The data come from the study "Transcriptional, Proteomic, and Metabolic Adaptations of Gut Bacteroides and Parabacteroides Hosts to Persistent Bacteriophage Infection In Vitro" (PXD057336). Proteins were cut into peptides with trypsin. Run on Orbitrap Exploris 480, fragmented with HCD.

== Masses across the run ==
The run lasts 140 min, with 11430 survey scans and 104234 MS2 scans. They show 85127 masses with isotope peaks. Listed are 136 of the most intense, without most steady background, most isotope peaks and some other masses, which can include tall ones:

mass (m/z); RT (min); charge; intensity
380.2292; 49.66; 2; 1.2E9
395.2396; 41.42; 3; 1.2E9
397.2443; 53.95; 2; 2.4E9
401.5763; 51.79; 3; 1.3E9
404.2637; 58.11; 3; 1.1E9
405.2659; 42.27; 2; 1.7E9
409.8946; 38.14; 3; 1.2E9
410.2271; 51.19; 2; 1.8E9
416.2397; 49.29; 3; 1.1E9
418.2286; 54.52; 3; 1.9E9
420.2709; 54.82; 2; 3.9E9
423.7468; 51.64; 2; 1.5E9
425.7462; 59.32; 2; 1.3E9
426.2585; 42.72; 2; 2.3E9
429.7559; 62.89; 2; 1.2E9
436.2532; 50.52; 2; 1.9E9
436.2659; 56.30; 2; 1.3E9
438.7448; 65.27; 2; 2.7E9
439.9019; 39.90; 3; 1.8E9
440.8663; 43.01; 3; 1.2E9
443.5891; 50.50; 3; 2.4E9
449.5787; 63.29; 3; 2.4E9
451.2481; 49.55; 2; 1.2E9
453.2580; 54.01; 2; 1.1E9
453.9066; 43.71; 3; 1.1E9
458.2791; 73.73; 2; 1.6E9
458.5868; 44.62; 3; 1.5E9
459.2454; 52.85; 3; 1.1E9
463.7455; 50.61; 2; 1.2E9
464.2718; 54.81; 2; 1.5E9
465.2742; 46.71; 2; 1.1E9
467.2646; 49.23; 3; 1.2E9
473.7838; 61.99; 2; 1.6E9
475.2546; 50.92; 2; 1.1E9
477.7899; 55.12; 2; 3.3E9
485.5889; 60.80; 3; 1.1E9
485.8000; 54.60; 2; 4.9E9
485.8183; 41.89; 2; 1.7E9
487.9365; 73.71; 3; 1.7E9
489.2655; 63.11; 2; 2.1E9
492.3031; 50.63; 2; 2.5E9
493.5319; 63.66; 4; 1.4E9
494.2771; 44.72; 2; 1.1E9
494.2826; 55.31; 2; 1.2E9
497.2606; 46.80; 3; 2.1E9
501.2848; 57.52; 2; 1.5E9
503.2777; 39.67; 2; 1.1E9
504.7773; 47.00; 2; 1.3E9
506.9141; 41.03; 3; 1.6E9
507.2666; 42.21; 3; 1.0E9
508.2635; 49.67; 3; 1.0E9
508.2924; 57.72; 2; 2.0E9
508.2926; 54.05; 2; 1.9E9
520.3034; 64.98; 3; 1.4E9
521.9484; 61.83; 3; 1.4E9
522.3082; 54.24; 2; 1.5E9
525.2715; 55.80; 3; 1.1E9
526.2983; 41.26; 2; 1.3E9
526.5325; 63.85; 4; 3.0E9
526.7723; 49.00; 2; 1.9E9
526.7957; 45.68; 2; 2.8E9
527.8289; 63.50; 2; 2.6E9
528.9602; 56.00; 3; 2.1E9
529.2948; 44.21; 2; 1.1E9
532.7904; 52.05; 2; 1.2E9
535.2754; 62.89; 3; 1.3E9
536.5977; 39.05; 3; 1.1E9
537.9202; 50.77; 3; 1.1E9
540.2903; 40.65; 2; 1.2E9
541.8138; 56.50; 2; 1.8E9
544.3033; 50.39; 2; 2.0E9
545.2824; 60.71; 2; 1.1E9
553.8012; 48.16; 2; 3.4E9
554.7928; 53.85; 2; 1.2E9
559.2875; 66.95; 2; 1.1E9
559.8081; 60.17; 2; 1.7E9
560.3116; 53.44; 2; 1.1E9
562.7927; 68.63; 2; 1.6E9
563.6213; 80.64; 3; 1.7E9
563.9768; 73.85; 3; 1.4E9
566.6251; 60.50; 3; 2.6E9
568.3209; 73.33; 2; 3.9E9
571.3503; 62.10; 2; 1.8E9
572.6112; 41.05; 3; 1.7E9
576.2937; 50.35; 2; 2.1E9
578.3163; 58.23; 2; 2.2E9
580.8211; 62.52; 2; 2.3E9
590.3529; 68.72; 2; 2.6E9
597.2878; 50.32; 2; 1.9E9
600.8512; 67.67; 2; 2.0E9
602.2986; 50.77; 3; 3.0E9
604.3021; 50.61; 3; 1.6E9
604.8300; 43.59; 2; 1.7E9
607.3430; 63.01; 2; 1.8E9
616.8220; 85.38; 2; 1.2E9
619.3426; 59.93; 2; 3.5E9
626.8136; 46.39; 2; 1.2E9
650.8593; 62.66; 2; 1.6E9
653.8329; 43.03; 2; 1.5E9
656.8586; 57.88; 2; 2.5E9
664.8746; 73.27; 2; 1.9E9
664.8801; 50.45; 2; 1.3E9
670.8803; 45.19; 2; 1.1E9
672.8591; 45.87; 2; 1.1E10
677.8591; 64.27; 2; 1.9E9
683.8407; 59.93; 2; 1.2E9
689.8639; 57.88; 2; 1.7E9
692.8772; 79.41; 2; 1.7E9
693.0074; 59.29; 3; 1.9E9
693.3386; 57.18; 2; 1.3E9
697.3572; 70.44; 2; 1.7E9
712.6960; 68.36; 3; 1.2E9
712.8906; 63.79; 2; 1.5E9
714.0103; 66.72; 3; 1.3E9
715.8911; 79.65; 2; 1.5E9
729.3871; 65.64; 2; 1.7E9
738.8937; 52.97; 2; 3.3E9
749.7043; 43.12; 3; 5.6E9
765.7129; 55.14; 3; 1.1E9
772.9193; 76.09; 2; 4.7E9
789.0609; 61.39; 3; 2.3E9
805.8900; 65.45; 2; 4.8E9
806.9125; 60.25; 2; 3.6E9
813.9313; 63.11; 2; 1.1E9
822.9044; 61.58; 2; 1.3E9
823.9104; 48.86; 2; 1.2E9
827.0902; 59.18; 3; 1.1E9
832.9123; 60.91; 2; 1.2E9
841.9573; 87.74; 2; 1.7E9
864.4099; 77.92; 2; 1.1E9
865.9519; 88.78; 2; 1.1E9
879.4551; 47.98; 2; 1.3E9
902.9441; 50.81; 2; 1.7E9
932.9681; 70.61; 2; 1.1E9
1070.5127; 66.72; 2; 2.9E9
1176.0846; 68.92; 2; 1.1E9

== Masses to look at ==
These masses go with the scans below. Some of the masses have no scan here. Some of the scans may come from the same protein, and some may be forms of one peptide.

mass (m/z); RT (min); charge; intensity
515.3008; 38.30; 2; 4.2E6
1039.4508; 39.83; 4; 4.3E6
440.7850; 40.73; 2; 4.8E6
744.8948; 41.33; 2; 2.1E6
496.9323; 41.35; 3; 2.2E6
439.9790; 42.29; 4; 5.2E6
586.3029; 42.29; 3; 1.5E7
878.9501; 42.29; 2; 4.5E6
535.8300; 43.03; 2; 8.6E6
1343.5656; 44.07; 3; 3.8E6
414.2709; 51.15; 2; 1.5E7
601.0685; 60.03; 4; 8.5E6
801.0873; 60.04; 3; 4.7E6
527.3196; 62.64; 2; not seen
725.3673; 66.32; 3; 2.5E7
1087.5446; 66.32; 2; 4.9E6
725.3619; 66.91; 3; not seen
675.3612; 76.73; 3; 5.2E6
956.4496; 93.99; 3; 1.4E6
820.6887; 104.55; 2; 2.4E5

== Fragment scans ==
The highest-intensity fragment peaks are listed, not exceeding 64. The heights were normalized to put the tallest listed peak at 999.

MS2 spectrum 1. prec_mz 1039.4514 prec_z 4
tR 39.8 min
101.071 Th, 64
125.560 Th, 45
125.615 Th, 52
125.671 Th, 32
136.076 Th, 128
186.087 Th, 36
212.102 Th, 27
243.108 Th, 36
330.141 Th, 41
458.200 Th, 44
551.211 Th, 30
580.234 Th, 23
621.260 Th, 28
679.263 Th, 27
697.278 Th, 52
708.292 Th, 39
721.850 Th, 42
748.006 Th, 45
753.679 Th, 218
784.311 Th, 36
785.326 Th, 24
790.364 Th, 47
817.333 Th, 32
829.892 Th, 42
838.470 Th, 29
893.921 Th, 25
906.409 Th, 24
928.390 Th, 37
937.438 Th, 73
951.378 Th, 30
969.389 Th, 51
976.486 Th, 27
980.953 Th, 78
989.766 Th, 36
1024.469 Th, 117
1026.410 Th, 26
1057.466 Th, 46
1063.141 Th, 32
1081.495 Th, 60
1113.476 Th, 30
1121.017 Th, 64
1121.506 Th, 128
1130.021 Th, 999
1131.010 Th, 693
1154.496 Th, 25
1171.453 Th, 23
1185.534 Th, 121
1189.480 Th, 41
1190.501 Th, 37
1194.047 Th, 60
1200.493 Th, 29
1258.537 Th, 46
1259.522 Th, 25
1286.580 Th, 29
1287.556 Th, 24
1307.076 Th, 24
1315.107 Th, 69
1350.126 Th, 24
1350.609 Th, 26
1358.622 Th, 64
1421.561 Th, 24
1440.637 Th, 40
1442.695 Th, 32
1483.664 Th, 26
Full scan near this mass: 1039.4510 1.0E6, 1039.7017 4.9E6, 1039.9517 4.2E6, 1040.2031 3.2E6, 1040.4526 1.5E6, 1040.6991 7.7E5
Top hit: SSSGSYQSGQGYSYSGGQQPNSSSQTDEGTTSEGNNIHRK, highly likely
Peak annotations: 101.071 (immonium Q); 136.076 (immonium Y); 186.087 (internal GQ); 212.102 (internal PN); 243.108 (internal GQG); 330.141 (internal SGQG); 551.211 (b6-H2O); 679.263 (b7-H2O); 697.278 (b7); 721.850 (y13 2+); 753.679 (y21 3+); 784.311 (b8); 829.892 (y15 2+); 838.470 (y7); 893.921 (y16 2+); 937.438 (y17 2+); 951.378 (b10-H2O); 969.389 (b10); 980.953 (y18 2+); 1024.469 (y19 2+); 1026.410 (b11); 1081.495 (y20 2+); 1121.017 (y21-H2O 2+); 1121.506 (y21-NH3 2+); 1130.021 (y21 2+); 1171.453 (b12-H2O); 1185.534 (y22-NH3 2+); 1189.480 (b12); 1194.047 (y22 2+); 1286.580 (y24 2+); 1315.107 (y25 2+); 1358.622 (y26 2+); 1421.561 (b14-H2O); 1442.695 (y13); 1483.664 (y28 2+)

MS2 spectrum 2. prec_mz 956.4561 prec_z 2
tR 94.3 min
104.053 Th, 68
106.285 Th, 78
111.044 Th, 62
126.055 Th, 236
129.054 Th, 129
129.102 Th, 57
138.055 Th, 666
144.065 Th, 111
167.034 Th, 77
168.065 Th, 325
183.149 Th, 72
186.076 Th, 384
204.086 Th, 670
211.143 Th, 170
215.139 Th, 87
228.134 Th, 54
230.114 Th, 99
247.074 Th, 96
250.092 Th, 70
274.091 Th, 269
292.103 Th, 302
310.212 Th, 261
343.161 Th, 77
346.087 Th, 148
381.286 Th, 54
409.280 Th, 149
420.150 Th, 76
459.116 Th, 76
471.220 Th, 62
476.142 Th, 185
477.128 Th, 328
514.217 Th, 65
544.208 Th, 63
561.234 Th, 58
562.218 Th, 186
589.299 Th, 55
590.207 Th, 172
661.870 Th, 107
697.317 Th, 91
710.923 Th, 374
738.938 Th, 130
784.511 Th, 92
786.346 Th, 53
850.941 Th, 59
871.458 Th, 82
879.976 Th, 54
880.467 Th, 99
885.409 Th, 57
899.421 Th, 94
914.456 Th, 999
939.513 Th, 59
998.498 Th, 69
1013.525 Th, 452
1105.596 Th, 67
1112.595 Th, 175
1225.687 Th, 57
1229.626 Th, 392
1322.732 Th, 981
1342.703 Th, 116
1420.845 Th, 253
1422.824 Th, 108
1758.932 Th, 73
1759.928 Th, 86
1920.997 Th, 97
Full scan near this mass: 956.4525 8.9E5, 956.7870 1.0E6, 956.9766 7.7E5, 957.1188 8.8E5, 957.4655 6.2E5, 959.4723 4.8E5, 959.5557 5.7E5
Top hit: unidentified

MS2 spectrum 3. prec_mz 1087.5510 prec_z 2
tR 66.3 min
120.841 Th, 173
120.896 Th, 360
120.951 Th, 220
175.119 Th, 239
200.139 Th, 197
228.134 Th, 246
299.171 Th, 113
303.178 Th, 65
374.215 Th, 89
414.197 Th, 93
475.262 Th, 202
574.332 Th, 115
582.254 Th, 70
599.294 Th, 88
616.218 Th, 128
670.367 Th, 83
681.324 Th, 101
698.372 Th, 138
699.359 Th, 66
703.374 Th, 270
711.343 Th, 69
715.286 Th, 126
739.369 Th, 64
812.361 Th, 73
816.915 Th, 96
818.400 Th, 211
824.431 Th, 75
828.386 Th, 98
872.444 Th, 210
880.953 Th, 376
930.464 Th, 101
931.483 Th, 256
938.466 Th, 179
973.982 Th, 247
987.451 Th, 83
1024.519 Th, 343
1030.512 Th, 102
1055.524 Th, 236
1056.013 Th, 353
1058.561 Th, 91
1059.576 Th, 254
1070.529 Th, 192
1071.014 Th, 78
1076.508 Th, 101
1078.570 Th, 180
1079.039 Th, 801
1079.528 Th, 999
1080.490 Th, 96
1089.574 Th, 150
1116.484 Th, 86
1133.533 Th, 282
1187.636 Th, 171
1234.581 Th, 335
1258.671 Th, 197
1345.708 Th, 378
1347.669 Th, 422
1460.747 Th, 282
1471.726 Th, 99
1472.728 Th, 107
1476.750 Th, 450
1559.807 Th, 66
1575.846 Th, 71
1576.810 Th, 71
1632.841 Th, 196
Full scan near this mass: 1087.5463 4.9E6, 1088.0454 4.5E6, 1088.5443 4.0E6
Top hit: NLADQGVMSAQKLDEVTAQR, almost certain
Peak annotations: 175.119 (y1); 200.139 (a2); 228.134 (b2); 299.171 (b3); 303.178 (y2); 374.215 (y3); 414.197 (b4); 475.262 (y4); 574.332 (y5); 582.254 (b6-NH3); 681.324 (b7-NH3); 703.374 (y6); 812.361 (b8-NH3); 816.915 (y15 2+); 818.400 (y7); 872.444 (y16-NH3 2+); 880.953 (y16 2+); 931.483 (y8); 938.466 (y17 2+); 973.982 (y18 2+); 987.451 (b10); 1059.576 (y9); 1079.039 (prec-NH3 2+); 1187.636 (y10); 1258.671 (y11); 1345.708 (y12); 1471.726 (b14); 1472.728 (b14 M+1); 1476.750 (y13); 1632.841 (y15)
Likely also present: DAEGNEVILTGHDINTSAYR, 2+, precursor 1088.02. Ions: 616.218 (b6); 711.343 (y6); 715.286 (b7); 824.431 (y7); 1076.508 (y9); 1133.533 (y10); 1234.581 (y11); 1347.669 (y12); 1460.747 (y13)

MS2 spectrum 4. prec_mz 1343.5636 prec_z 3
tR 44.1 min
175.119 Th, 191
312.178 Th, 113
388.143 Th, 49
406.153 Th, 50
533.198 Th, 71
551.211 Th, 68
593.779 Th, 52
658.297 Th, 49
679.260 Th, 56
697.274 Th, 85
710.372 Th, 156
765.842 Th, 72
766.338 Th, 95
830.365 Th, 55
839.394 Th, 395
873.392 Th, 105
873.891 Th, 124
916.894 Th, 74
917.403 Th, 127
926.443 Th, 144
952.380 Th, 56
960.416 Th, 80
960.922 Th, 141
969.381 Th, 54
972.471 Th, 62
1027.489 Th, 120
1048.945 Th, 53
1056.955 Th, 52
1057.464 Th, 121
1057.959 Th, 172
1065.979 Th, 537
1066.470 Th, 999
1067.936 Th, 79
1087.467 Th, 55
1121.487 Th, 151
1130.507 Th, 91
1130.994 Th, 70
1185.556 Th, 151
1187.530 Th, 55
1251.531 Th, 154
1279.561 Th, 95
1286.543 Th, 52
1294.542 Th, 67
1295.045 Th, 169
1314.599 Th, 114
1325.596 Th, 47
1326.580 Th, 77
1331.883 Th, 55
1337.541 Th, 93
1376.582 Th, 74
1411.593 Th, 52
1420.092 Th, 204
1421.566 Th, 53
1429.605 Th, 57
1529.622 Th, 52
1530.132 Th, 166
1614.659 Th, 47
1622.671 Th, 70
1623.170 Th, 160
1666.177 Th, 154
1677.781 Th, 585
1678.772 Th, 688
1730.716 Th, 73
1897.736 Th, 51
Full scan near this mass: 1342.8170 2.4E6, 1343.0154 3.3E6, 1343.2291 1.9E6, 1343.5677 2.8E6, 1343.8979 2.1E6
Top hit: SSSGSYQSGQGYSYSGGQQPN(+0.98)SSSQTDEGTTSEGNNIHR selected as M+1, about even; alternatively SSSGSYQSGQGYSYSGGQQ(+0.98)PNSSSQTDEGTTSEGNNIHR selected as M+1, less likely; alternatively SSSGSYQSGQGYSYSGGQ(+0.98)QPNSSSQTDEGTTSEGNNIHR selected as M+1, less likely
Peak annotations, assuming the first: 175.119 (y1); 312.178 (y2); 388.143 (b5-H2O); 406.153 (b5); 551.211 (b6-H2O); 679.260 (b7-H2O); 697.274 (b7); 710.372 (y6); 765.842 (y14 2+); 766.338 (y14 2+ M+1); 873.392 (y16 2+); 873.891 (y16 2+ M+1); 916.894 (y17 2+); 917.403 (y17 2+ M+1); 926.443 (y8); 952.380 (b10-NH3); 960.416 (y18 2+); 960.922 (y18 2+ M+1); 969.381 (b10); 1027.489 (y9); 1057.464 (y20-H2O 2+); 1057.959 (y20-NH3 2+); 1066.470 (y20 2+); 1121.487 (y21-H2O 2+); 1130.507 (y21 2+); 1185.556 (y11); 1251.531 (y24 2+); 1286.543 (y25-NH3 2+); 1295.045 (y25 2+); 1314.599 (y12); 1337.541 (prec-NH3 3+); 1376.582 (y26 2+); 1411.593 (y13-H2O); 1420.092 (y27 2+); 1421.566 (b14-H2O); 1429.605 (y13); 1530.132 (y29 2+); 1622.671 (y31 2+); 1623.170 (y31 2+ M+1); 1666.177 (y32 2+)

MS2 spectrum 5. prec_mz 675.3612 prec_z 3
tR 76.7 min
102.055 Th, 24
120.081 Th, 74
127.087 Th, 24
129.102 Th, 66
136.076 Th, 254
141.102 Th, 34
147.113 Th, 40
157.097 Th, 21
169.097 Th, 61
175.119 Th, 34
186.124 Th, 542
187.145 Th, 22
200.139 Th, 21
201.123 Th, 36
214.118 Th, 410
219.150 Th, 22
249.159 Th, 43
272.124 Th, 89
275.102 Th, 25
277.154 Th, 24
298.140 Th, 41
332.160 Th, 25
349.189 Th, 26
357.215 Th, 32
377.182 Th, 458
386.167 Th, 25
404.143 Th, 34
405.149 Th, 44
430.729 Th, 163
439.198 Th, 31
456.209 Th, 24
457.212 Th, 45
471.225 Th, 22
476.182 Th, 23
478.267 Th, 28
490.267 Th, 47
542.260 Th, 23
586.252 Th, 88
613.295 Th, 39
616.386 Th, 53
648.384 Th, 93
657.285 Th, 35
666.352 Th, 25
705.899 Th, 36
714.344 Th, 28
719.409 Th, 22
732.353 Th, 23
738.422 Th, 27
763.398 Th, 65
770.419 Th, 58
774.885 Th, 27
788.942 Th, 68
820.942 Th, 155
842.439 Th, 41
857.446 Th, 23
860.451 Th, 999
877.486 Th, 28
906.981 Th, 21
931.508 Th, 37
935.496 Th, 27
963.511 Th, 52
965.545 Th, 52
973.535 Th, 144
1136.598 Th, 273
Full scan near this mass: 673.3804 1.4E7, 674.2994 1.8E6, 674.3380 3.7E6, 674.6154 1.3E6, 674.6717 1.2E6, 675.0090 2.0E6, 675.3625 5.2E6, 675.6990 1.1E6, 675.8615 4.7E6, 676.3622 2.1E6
Top hit: no peptide assigned
Seems to contain ions of: NVYLPPFEAATK, 2+, precursor 675.36. Ions: 147.113 (y1); 214.118 (b2); 377.182 (b3); 490.267 (b4); 763.398 (y7); 860.451 (y8); 973.535 (y9); 1136.598 (y10)

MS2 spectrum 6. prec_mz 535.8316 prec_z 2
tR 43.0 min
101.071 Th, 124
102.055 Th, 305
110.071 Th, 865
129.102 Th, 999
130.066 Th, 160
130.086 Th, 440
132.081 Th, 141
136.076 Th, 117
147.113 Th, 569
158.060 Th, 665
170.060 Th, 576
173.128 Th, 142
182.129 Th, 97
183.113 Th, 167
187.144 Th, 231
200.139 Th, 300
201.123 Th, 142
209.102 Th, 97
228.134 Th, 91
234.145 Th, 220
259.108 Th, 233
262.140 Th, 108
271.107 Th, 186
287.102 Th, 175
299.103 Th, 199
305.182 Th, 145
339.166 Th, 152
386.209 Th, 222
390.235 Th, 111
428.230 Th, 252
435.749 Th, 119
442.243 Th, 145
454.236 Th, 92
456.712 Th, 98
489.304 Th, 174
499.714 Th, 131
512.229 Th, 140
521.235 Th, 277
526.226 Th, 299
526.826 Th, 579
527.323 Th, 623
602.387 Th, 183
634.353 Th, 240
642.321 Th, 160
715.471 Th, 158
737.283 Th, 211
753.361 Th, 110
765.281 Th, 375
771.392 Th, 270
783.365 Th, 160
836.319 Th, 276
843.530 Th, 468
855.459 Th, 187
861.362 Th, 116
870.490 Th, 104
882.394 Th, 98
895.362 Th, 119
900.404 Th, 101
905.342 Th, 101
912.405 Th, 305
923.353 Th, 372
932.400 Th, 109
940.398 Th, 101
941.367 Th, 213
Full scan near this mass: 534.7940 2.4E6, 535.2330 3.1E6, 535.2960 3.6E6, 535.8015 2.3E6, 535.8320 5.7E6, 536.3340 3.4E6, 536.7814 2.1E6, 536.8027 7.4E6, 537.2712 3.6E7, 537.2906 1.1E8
Top hit: QVGALLVKDK, about even; alternatively QVGALIVKDK, about even
These differ only by I and L, which have the same mass.
Peak annotations, assuming the first: 101.071 (a1); 129.102 (y1-H2O); 130.086 (y1-NH3); 147.113 (y1); 200.139 (a2); 228.134 (b2); 262.140 (y2); 339.166 (b4-NH3); 390.235 (y3); 489.304 (y4); 526.826 (prec-H2O 2+); 527.323 (prec-NH3 2+); 602.387 (y5); 715.471 (y6); 843.530 (y8)

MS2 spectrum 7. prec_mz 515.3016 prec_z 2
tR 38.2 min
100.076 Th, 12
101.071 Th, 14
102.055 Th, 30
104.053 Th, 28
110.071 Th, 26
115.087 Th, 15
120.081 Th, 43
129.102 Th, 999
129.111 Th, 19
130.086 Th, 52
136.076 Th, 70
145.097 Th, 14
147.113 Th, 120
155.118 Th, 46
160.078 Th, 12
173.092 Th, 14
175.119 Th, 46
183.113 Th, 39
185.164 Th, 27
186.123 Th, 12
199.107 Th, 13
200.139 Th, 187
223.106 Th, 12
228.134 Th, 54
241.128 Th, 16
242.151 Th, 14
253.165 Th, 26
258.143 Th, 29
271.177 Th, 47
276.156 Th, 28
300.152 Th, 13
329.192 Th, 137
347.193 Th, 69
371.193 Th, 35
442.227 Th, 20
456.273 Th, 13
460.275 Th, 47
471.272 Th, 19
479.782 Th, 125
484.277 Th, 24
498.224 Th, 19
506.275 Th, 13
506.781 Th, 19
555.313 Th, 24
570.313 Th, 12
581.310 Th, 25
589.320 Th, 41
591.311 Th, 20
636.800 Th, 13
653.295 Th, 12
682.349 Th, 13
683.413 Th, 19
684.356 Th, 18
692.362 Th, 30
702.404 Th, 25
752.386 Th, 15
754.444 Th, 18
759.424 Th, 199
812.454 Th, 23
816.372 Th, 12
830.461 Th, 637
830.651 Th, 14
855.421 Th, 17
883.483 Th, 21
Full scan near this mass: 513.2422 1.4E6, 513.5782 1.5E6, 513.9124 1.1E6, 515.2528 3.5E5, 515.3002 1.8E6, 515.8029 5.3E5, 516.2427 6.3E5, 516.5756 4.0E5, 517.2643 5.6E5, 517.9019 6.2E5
Top hit: AKAGLEIAEK, almost certain
Peak annotations: 102.055 (immonium E); 129.102 (y1-H2O); 130.086 (y1-NH3); 147.113 (y1); 183.113 (b2-NH3); 200.139 (b2); 242.151 (internal AGL); 253.165 (b3-H2O); 258.143 (y2-H2O); 271.177 (b3); 276.156 (y2); 300.152 (internal GLE); 347.193 (y3); 371.193 (internal AGLE); 460.275 (y4); 471.272 (y9-NH3 2+); 479.782 (y9 2+); 506.781 (prec-NH3 2+); 589.320 (y5); 683.413 (b7); 702.404 (y6); 754.444 (b8); 759.424 (y7); 812.454 (y8-H2O); 830.461 (y8); 883.483 (b9)

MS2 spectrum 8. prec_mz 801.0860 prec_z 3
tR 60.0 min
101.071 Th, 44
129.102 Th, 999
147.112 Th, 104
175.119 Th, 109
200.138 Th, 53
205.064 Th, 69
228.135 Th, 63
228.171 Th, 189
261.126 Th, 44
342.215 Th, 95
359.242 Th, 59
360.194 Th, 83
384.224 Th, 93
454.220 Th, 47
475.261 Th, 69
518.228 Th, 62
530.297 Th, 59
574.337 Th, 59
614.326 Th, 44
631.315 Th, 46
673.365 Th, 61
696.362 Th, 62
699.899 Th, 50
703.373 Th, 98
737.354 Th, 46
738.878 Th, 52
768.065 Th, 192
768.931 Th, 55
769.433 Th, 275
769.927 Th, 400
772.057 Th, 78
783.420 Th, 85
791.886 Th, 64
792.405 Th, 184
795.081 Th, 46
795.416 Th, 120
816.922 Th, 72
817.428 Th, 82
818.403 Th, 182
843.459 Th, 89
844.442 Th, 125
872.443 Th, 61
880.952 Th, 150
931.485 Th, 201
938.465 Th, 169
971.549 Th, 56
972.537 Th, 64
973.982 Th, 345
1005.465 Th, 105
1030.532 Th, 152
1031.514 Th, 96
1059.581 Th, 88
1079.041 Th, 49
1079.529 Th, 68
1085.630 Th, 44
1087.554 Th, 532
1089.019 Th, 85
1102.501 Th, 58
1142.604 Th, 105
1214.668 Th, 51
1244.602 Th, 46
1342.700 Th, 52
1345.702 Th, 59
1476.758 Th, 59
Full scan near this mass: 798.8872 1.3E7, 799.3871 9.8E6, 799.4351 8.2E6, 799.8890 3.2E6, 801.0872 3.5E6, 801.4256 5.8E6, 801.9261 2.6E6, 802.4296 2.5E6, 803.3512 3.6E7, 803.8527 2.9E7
Relative to scan 3, this peptide measures about 227.15 Da heavier. Recurring here: that scan's y8, y9, y12, y13, y15 2+, y16 2+, y17 2+ and y18 2+.
Top hit: VKNLADQGVMSAQKLDEVTAQR, almost certain
Peak annotations: 101.071 (immonium Q); 175.119 (y1); 200.138 (internal NL-CO); 228.135 (internal NL); 228.171 (b2); 342.215 (b3); 475.261 (y4); 530.297 (y9 2+); 574.337 (y5); 673.365 (y12 2+); 703.373 (y6); 738.878 (y13 2+); 768.065 (y21 3+); 769.433 (b7); 783.420 (b15-H2O 2+); 795.081 (prec-H2O 3+); 795.416 (prec-NH3 3+); 816.922 (y15 2+); 817.428 (y15 2+ M+1); 818.403 (y7); 872.443 (y16-NH3 2+); 880.952 (y16 2+); 931.485 (y8); 938.465 (y17 2+); 973.982 (y18 2+); 1030.532 (y19 2+); 1059.581 (y9); 1079.041 (y20-NH3 2+); 1087.554 (y20 2+); 1142.604 (y21-H2O 2+); 1342.700 (b13); 1345.702 (y12); 1476.758 (y13)

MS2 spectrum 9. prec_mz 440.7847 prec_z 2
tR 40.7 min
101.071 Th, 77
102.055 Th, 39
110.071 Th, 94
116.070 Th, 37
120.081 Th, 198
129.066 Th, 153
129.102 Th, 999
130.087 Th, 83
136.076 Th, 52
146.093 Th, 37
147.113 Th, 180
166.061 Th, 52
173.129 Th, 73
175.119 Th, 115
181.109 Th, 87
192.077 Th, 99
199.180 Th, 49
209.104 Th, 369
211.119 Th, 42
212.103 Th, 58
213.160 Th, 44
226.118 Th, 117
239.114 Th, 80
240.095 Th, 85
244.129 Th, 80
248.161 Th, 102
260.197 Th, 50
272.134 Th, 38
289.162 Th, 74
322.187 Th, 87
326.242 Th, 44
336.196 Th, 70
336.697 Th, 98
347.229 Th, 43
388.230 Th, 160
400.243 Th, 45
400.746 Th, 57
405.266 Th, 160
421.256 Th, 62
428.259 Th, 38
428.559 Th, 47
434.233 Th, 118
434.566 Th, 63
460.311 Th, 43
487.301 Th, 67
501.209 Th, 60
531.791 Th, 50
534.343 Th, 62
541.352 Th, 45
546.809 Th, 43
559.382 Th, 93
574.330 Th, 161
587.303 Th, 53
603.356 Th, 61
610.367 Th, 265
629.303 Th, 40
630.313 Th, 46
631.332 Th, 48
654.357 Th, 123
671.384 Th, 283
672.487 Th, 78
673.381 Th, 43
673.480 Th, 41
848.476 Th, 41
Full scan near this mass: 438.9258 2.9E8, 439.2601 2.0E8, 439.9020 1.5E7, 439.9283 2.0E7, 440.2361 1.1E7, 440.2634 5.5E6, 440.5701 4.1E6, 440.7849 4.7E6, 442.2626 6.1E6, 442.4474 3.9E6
Top hit: not identified

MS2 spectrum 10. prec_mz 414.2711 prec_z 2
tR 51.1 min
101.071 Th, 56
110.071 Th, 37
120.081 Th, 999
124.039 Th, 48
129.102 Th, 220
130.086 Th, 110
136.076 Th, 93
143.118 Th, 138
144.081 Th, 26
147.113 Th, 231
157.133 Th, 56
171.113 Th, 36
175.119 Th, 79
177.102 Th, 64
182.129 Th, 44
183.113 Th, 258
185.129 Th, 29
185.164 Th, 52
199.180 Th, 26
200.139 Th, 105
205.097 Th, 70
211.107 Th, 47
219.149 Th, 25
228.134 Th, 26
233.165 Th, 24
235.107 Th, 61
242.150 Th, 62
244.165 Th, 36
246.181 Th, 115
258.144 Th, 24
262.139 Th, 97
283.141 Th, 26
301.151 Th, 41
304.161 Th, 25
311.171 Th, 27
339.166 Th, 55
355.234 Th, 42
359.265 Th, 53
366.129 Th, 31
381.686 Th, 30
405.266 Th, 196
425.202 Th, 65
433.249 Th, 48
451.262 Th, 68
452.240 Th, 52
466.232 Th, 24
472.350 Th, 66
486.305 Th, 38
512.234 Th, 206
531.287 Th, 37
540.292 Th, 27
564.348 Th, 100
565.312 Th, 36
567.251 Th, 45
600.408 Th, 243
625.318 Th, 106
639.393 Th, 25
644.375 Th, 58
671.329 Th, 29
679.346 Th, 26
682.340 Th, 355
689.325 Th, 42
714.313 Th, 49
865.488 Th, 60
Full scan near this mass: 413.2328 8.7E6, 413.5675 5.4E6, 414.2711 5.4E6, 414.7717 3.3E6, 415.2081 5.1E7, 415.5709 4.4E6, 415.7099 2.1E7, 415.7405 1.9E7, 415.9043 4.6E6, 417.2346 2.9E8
Top hit: QVGALLVK, about even; alternatively QVGALIVK, about even
These differ only by I and L, which have the same mass.
Peak annotations, assuming the first: 101.071 (a1); 129.102 (y1-H2O); 130.086 (y1-NH3); 147.113 (y1); 200.139 (a2); 211.107 (b2-NH3); 228.134 (b2); 242.150 (internal GAL); 246.181 (y2); 339.166 (b4-NH3); 355.234 (internal GALL); 359.265 (y3); 405.266 (prec-H2O 2+); 451.262 (b5-H2O); 472.350 (y4); 564.348 (b6-H2O); 600.408 (y6)
Likely also present: FGISYDK, 2+, precursor 415.21. Ions: 205.097 (b2); 262.139 (y2); 425.202 (y3); 512.234 (y4); 625.318 (y5); 682.340 (y6)

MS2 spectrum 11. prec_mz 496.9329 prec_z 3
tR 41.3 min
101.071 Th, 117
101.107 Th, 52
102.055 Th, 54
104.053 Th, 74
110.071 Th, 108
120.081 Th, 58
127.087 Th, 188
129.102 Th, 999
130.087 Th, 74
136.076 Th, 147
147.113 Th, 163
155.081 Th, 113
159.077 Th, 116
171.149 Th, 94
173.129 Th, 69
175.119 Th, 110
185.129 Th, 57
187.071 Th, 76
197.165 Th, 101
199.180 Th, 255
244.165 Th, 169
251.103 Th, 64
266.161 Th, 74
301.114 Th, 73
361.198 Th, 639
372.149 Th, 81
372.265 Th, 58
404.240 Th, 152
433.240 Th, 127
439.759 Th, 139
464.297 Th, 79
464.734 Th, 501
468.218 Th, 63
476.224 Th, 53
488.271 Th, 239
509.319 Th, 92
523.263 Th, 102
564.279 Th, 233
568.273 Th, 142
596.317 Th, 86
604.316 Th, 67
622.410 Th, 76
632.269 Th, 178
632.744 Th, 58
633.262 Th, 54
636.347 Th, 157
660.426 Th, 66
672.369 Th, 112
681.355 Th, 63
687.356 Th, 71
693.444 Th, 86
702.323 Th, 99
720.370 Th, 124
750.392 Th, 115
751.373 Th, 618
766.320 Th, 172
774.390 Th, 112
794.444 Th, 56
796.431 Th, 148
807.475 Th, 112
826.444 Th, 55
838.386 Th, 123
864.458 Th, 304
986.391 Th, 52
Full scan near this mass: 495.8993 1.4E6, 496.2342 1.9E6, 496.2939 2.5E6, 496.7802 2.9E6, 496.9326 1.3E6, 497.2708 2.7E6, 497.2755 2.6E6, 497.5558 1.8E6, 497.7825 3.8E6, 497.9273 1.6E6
Top hit: VKNLADQGVMSAQK, highly likely
Peak annotations: 101.071 (immonium Q); 101.107 (immonium K); 104.053 (immonium M); 129.102 (y1-H2O); 130.087 (y1-NH3); 147.113 (y1); 433.240 (y4); 564.279 (y5); 720.370 (y7); 826.444 (b8)

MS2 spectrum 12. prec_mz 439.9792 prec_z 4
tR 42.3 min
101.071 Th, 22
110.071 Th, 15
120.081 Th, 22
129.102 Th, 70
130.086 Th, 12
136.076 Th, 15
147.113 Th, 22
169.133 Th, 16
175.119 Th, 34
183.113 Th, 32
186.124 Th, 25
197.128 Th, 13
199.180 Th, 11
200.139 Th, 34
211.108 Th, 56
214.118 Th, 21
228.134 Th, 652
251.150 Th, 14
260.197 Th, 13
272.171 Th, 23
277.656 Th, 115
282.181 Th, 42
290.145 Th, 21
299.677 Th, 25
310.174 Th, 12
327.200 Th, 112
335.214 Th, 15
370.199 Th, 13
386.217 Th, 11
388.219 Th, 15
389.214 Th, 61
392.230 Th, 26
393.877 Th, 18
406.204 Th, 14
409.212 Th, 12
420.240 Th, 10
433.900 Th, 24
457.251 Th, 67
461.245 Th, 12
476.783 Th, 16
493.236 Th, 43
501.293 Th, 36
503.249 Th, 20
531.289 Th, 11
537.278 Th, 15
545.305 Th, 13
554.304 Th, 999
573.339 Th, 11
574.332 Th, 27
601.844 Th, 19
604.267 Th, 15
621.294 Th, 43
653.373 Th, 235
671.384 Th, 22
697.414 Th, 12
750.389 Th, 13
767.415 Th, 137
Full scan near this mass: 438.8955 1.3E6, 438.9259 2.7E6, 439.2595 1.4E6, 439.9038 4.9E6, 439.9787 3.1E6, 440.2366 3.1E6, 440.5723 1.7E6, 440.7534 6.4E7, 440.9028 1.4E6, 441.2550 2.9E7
Top hit: NGAEREDKAAAAALVDR, highly likely
Peak annotations: 175.119 (y1); 290.145 (y2); 389.214 (y3); 420.240 (y9-H2O 2+); 573.339 (y5)
Likely also present: INVPANPR, 2+, precursor 440.75. Ions: 228.134 (b2); 272.171 (y2); 327.200 (b3); 386.217 (y3); 457.251 (y4); 554.304 (y5); 653.373 (y6); 767.415 (y7)

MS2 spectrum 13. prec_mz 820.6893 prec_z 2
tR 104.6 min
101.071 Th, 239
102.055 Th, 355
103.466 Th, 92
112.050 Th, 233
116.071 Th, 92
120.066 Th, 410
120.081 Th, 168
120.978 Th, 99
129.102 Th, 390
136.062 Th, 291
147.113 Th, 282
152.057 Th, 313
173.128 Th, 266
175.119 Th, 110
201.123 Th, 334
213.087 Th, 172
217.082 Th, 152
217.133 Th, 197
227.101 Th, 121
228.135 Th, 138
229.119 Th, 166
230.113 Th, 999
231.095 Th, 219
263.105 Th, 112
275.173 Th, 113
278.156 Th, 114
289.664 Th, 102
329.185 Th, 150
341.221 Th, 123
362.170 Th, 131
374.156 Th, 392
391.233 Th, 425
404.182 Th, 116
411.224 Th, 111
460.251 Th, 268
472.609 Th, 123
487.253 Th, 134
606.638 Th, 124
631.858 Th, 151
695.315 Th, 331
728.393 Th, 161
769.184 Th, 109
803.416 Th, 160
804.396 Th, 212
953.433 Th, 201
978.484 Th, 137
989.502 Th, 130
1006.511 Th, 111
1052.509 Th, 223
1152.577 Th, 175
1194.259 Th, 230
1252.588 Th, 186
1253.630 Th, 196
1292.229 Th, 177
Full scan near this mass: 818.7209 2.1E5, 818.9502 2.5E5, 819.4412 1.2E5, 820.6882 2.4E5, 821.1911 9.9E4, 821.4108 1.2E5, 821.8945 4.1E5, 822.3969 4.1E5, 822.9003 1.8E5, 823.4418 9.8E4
Top hit: unknown

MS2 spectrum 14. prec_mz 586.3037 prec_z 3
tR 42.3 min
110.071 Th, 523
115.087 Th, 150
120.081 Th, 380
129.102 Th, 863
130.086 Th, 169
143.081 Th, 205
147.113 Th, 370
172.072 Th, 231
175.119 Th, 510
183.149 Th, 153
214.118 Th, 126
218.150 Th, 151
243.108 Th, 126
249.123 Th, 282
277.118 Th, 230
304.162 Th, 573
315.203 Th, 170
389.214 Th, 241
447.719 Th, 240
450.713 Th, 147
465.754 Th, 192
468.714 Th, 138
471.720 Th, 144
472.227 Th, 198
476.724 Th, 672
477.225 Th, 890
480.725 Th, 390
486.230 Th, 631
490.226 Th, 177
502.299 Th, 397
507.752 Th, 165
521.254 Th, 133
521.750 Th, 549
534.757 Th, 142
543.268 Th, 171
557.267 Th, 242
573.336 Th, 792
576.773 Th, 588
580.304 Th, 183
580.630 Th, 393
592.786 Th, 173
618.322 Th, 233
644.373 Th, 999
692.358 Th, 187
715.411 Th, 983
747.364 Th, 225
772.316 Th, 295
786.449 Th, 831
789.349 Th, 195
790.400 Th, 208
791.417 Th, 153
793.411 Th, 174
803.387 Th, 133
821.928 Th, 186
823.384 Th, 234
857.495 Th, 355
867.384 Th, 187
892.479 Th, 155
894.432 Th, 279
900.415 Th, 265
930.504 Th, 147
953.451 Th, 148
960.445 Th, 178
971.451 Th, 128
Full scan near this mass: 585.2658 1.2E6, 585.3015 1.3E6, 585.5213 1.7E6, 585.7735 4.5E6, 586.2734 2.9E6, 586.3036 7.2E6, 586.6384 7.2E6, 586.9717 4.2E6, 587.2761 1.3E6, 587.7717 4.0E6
The same neutral mass as scan 12, at another charge and at about the same time. Shared peaks include that scan's y1, y3 and y5.
Top hit: NGAEREDKAAAAALVDR, almost certain
Peak annotations: 115.087 (internal AA-CO); 143.081 (internal AA); 172.072 (b2); 175.119 (y1); 214.118 (internal AAA); 243.108 (b3); 389.214 (y3); 450.713 (b8 2+); 477.225 (b9-H2O 2+); 486.230 (b9 2+); 502.299 (y4); 521.750 (b10 2+); 557.267 (b11 2+); 573.336 (y5); 580.304 (prec-H2O 3+); 580.630 (prec-NH3 3+); 592.786 (b12 2+); 644.373 (y6); 715.411 (y7); 772.316 (b7); 786.449 (y8); 793.411 (y15 2+); 821.928 (y16 2+); 900.415 (b8); 953.451 (b9-H2O); 971.451 (b9)
Likely also present: EFFEKADER, 2+, precursor 585.78. Ions: 277.118 (b2); 304.162 (y2); 490.226 (y4); 618.322 (y5); 747.364 (y6); 867.384 (b7); 894.432 (y7)

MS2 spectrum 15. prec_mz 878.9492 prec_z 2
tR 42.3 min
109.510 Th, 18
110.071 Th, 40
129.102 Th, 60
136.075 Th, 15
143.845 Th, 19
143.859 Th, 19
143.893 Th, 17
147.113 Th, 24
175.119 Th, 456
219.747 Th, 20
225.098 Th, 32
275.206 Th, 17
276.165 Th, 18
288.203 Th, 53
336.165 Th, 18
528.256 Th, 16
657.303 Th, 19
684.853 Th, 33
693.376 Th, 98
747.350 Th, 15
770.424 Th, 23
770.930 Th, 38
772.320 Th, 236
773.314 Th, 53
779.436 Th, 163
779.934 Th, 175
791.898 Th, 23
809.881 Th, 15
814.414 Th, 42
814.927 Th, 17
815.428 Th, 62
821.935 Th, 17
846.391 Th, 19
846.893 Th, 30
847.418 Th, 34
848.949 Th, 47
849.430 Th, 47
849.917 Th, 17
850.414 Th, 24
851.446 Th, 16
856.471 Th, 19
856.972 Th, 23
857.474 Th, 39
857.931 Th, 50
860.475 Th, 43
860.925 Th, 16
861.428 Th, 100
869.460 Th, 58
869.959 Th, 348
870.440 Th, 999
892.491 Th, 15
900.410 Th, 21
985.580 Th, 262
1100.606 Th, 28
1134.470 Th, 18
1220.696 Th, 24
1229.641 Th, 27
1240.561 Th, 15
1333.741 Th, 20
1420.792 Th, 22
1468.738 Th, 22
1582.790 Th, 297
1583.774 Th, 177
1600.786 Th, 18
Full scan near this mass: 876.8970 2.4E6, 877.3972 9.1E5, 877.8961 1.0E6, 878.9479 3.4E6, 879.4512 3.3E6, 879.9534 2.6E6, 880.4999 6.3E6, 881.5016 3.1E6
The same neutral mass as scan 14, at another charge and at about the same time. Shared peaks include scan 14's b7, b8, y1 and y16 2+.
Top hit: NGAEREDKAAAAALVDR, almost certain
Peak annotations: 175.119 (y1); 225.098 (b3-H2O); 528.256 (b5); 657.303 (b6); 684.853 (b14 2+); 693.376 (y13 2+); 772.320 (b7); 791.898 (b16 2+); 821.935 (y16 2+); 857.474 (y9); 869.959 (prec-H2O 2+); 870.440 (prec-NH3 2+); 900.410 (b8); 985.580 (y10); 1100.606 (y11); 1229.641 (y12); 1582.790 (b16)

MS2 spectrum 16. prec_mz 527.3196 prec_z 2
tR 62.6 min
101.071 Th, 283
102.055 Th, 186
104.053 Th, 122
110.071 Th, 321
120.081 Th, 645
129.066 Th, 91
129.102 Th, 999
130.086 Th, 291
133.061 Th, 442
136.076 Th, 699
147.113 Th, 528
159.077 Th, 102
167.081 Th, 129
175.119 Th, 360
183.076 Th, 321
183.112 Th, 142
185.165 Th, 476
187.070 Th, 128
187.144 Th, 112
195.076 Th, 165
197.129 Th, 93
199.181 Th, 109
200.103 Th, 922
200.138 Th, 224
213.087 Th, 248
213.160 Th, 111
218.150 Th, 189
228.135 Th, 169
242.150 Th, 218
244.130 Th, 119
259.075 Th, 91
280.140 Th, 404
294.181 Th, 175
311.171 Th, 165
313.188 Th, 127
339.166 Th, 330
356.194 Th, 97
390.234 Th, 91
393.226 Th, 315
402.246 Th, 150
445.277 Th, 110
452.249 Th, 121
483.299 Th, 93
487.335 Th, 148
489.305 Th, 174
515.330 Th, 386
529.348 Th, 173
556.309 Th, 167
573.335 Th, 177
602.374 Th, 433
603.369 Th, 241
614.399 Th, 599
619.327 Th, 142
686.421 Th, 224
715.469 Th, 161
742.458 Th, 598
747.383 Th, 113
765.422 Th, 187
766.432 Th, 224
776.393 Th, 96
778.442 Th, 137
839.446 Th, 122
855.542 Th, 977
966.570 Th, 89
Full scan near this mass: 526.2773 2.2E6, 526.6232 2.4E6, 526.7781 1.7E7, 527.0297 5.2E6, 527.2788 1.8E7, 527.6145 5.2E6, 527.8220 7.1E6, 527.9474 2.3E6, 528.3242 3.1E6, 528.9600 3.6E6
Top hit: (-17.03)-QVGALLVKDK, about even; alternatively (-17.03)-QVGALIVKDK, about even
These differ only by I and L, which have the same mass.
Peak annotations, assuming the first: 101.071 (immonium Q); 129.102 (y1-H2O); 130.086 (y1-NH3); 147.113 (y1); 183.112 (a2); 244.130 (y2-H2O); 311.171 (a4); 339.166 (b4); 390.234 (y3); 452.249 (b5); 489.305 (y4); 715.469 (y6)
Likely also present: AAHLPEQM(+15.99)IQNIAK, 3+, precursor 527.28. Ions: 218.150 (y2); 280.140 (b3); 393.226 (b4); 445.277 (y4); 573.335 (y5); 686.421 (y6)

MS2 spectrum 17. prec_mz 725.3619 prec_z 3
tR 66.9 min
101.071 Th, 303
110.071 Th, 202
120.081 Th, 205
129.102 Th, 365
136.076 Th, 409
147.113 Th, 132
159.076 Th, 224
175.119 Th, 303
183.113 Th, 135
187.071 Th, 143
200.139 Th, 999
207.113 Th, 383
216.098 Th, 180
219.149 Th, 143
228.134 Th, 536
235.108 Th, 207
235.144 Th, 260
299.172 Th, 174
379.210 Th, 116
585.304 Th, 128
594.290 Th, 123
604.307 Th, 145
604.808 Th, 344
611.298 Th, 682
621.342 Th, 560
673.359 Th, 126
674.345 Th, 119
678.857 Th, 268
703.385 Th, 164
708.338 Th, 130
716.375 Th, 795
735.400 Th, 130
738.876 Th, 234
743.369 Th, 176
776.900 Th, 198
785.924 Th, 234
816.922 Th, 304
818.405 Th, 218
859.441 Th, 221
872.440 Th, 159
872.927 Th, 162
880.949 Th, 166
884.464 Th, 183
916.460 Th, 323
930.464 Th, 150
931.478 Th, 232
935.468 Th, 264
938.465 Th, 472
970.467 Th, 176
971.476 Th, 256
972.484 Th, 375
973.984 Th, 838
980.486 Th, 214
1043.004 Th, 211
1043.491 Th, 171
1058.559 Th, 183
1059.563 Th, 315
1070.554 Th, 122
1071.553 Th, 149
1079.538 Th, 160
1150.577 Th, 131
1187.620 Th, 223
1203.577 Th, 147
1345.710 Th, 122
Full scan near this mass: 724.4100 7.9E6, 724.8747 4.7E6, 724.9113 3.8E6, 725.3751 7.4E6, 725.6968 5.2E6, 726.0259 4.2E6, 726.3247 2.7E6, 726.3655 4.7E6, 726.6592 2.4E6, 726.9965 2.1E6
The same neutral mass as scan 3, in a different charge state. Shared peaks include that scan's y8, y9, y10, y12, y15 2+, y16 2+, y17 2+ and y18 2+.
Top hit: NLADQGVMSAQKLDEVTAQR, highly likely
Peak annotations: 101.071 (immonium Q); 175.119 (y1); 200.139 (a2); 228.134 (b2); 299.172 (b3); 673.359 (y12 2+); 678.857 (b13 2+); 703.385 (y6); 738.876 (y13 2+); 816.922 (y15 2+); 818.405 (y7); 872.440 (y16-NH3 2+); 880.949 (y16 2+); 931.478 (y8); 938.465 (y17 2+); 973.984 (y18 2+); 1059.563 (y9); 1187.620 (y10); 1345.710 (y12)
Likely also present: QIHVDLPDLNER, 2+, precursor 724.88. Ions: 379.210 (b3); 743.369 (y6); 971.476 (y8); 1070.554 (y9)

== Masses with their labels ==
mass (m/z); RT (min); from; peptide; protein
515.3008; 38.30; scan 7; AKAGLEIAEK; Auxiliary transport protein, membrane fusion protein family protein (A0A139LTE1)
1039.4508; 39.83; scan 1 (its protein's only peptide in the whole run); SSSGSYQSGQGYSYSGGQQPNSSSQTDEGTTSEGNNIHRK; DUF4834 family protein (A0A3E4KT34) (rests on one peptide)
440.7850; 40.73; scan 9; unknown; -
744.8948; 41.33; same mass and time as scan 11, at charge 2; VKNLADQGVMSAQK; Auxiliary transport protein, membrane fusion protein family protein (A0A139LTE1)
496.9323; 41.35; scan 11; VKNLADQGVMSAQK; Auxiliary transport protein, membrane fusion protein family protein (A0A139LTE1)
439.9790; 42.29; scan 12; NGAEREDKAAAAALVDR; Auxiliary transport protein, membrane fusion protein family protein (A0A139LTE1)
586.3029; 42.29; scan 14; NGAEREDKAAAAALVDR; Auxiliary transport protein, membrane fusion protein family protein (A0A139LTE1)
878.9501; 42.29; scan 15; NGAEREDKAAAAALVDR; Auxiliary transport protein, membrane fusion protein family protein (A0A139LTE1)
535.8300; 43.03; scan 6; QVGALLVKDK (I or L uncertain); CMP deaminase (A0A412XT47)
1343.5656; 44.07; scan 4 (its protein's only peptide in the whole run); SSSGSYQSGQGYSYSGGQQPN(+0.98)SSSQTDEGTTSEGNNIHR selected as M+1 (uncertain); DUF4834 family protein (A0A3E4KT34) (rests on one peptide)
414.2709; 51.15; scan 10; QVGALLVK (I or L uncertain); CMP deaminase (A0A412XT47)
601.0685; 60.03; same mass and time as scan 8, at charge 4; VKNLADQGVMSAQKLDEVTAQR; Auxiliary transport protein, membrane fusion protein family protein (A0A139LTE1)
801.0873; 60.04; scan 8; VKNLADQGVMSAQKLDEVTAQR; Auxiliary transport protein, membrane fusion protein family protein (A0A139LTE1)
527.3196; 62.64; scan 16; (-17.03)-QVGALLVKDK (I or L uncertain); CMP deaminase (A0A412XT47)
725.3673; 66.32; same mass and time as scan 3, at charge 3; NLADQGVMSAQKLDEVTAQR; Auxiliary transport protein, membrane fusion protein family protein (A0A139LTE1)
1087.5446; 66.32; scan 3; NLADQGVMSAQKLDEVTAQR; Auxiliary transport protein, membrane fusion protein family protein (A0A139LTE1)
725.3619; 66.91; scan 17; NLADQGVMSAQKLDEVTAQR; Auxiliary transport protein, membrane fusion protein family protein (A0A139LTE1)
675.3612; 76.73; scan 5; unknown; -
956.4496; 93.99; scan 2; unknown; -
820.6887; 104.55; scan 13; unknown; -

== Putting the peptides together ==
- Scans 1 and 4: 2 peptides of DUF4834 family protein (DWX27_11495, A0A3E4KT34, Bacteroides intestinalis). These scans cover residues 39-78 of its 98 residues.
- Scans 3, 7, 8, 11, 12, 14, 15 and 17: 5 peptides of Auxiliary transport protein, membrane fusion protein family protein (HMPREF2531_00644, A0A139LTE1, Bacteroides intestinalis). These scans cover residues 123-132, 137-158 and 177-193 of its 328 residues.
- Scans 6, 10 and 16: 2 peptides of CMP deaminase (DWW10_22620, A0A412XT47, Bacteroides intestinalis). These scans cover residues 33-42 of its 156 residues.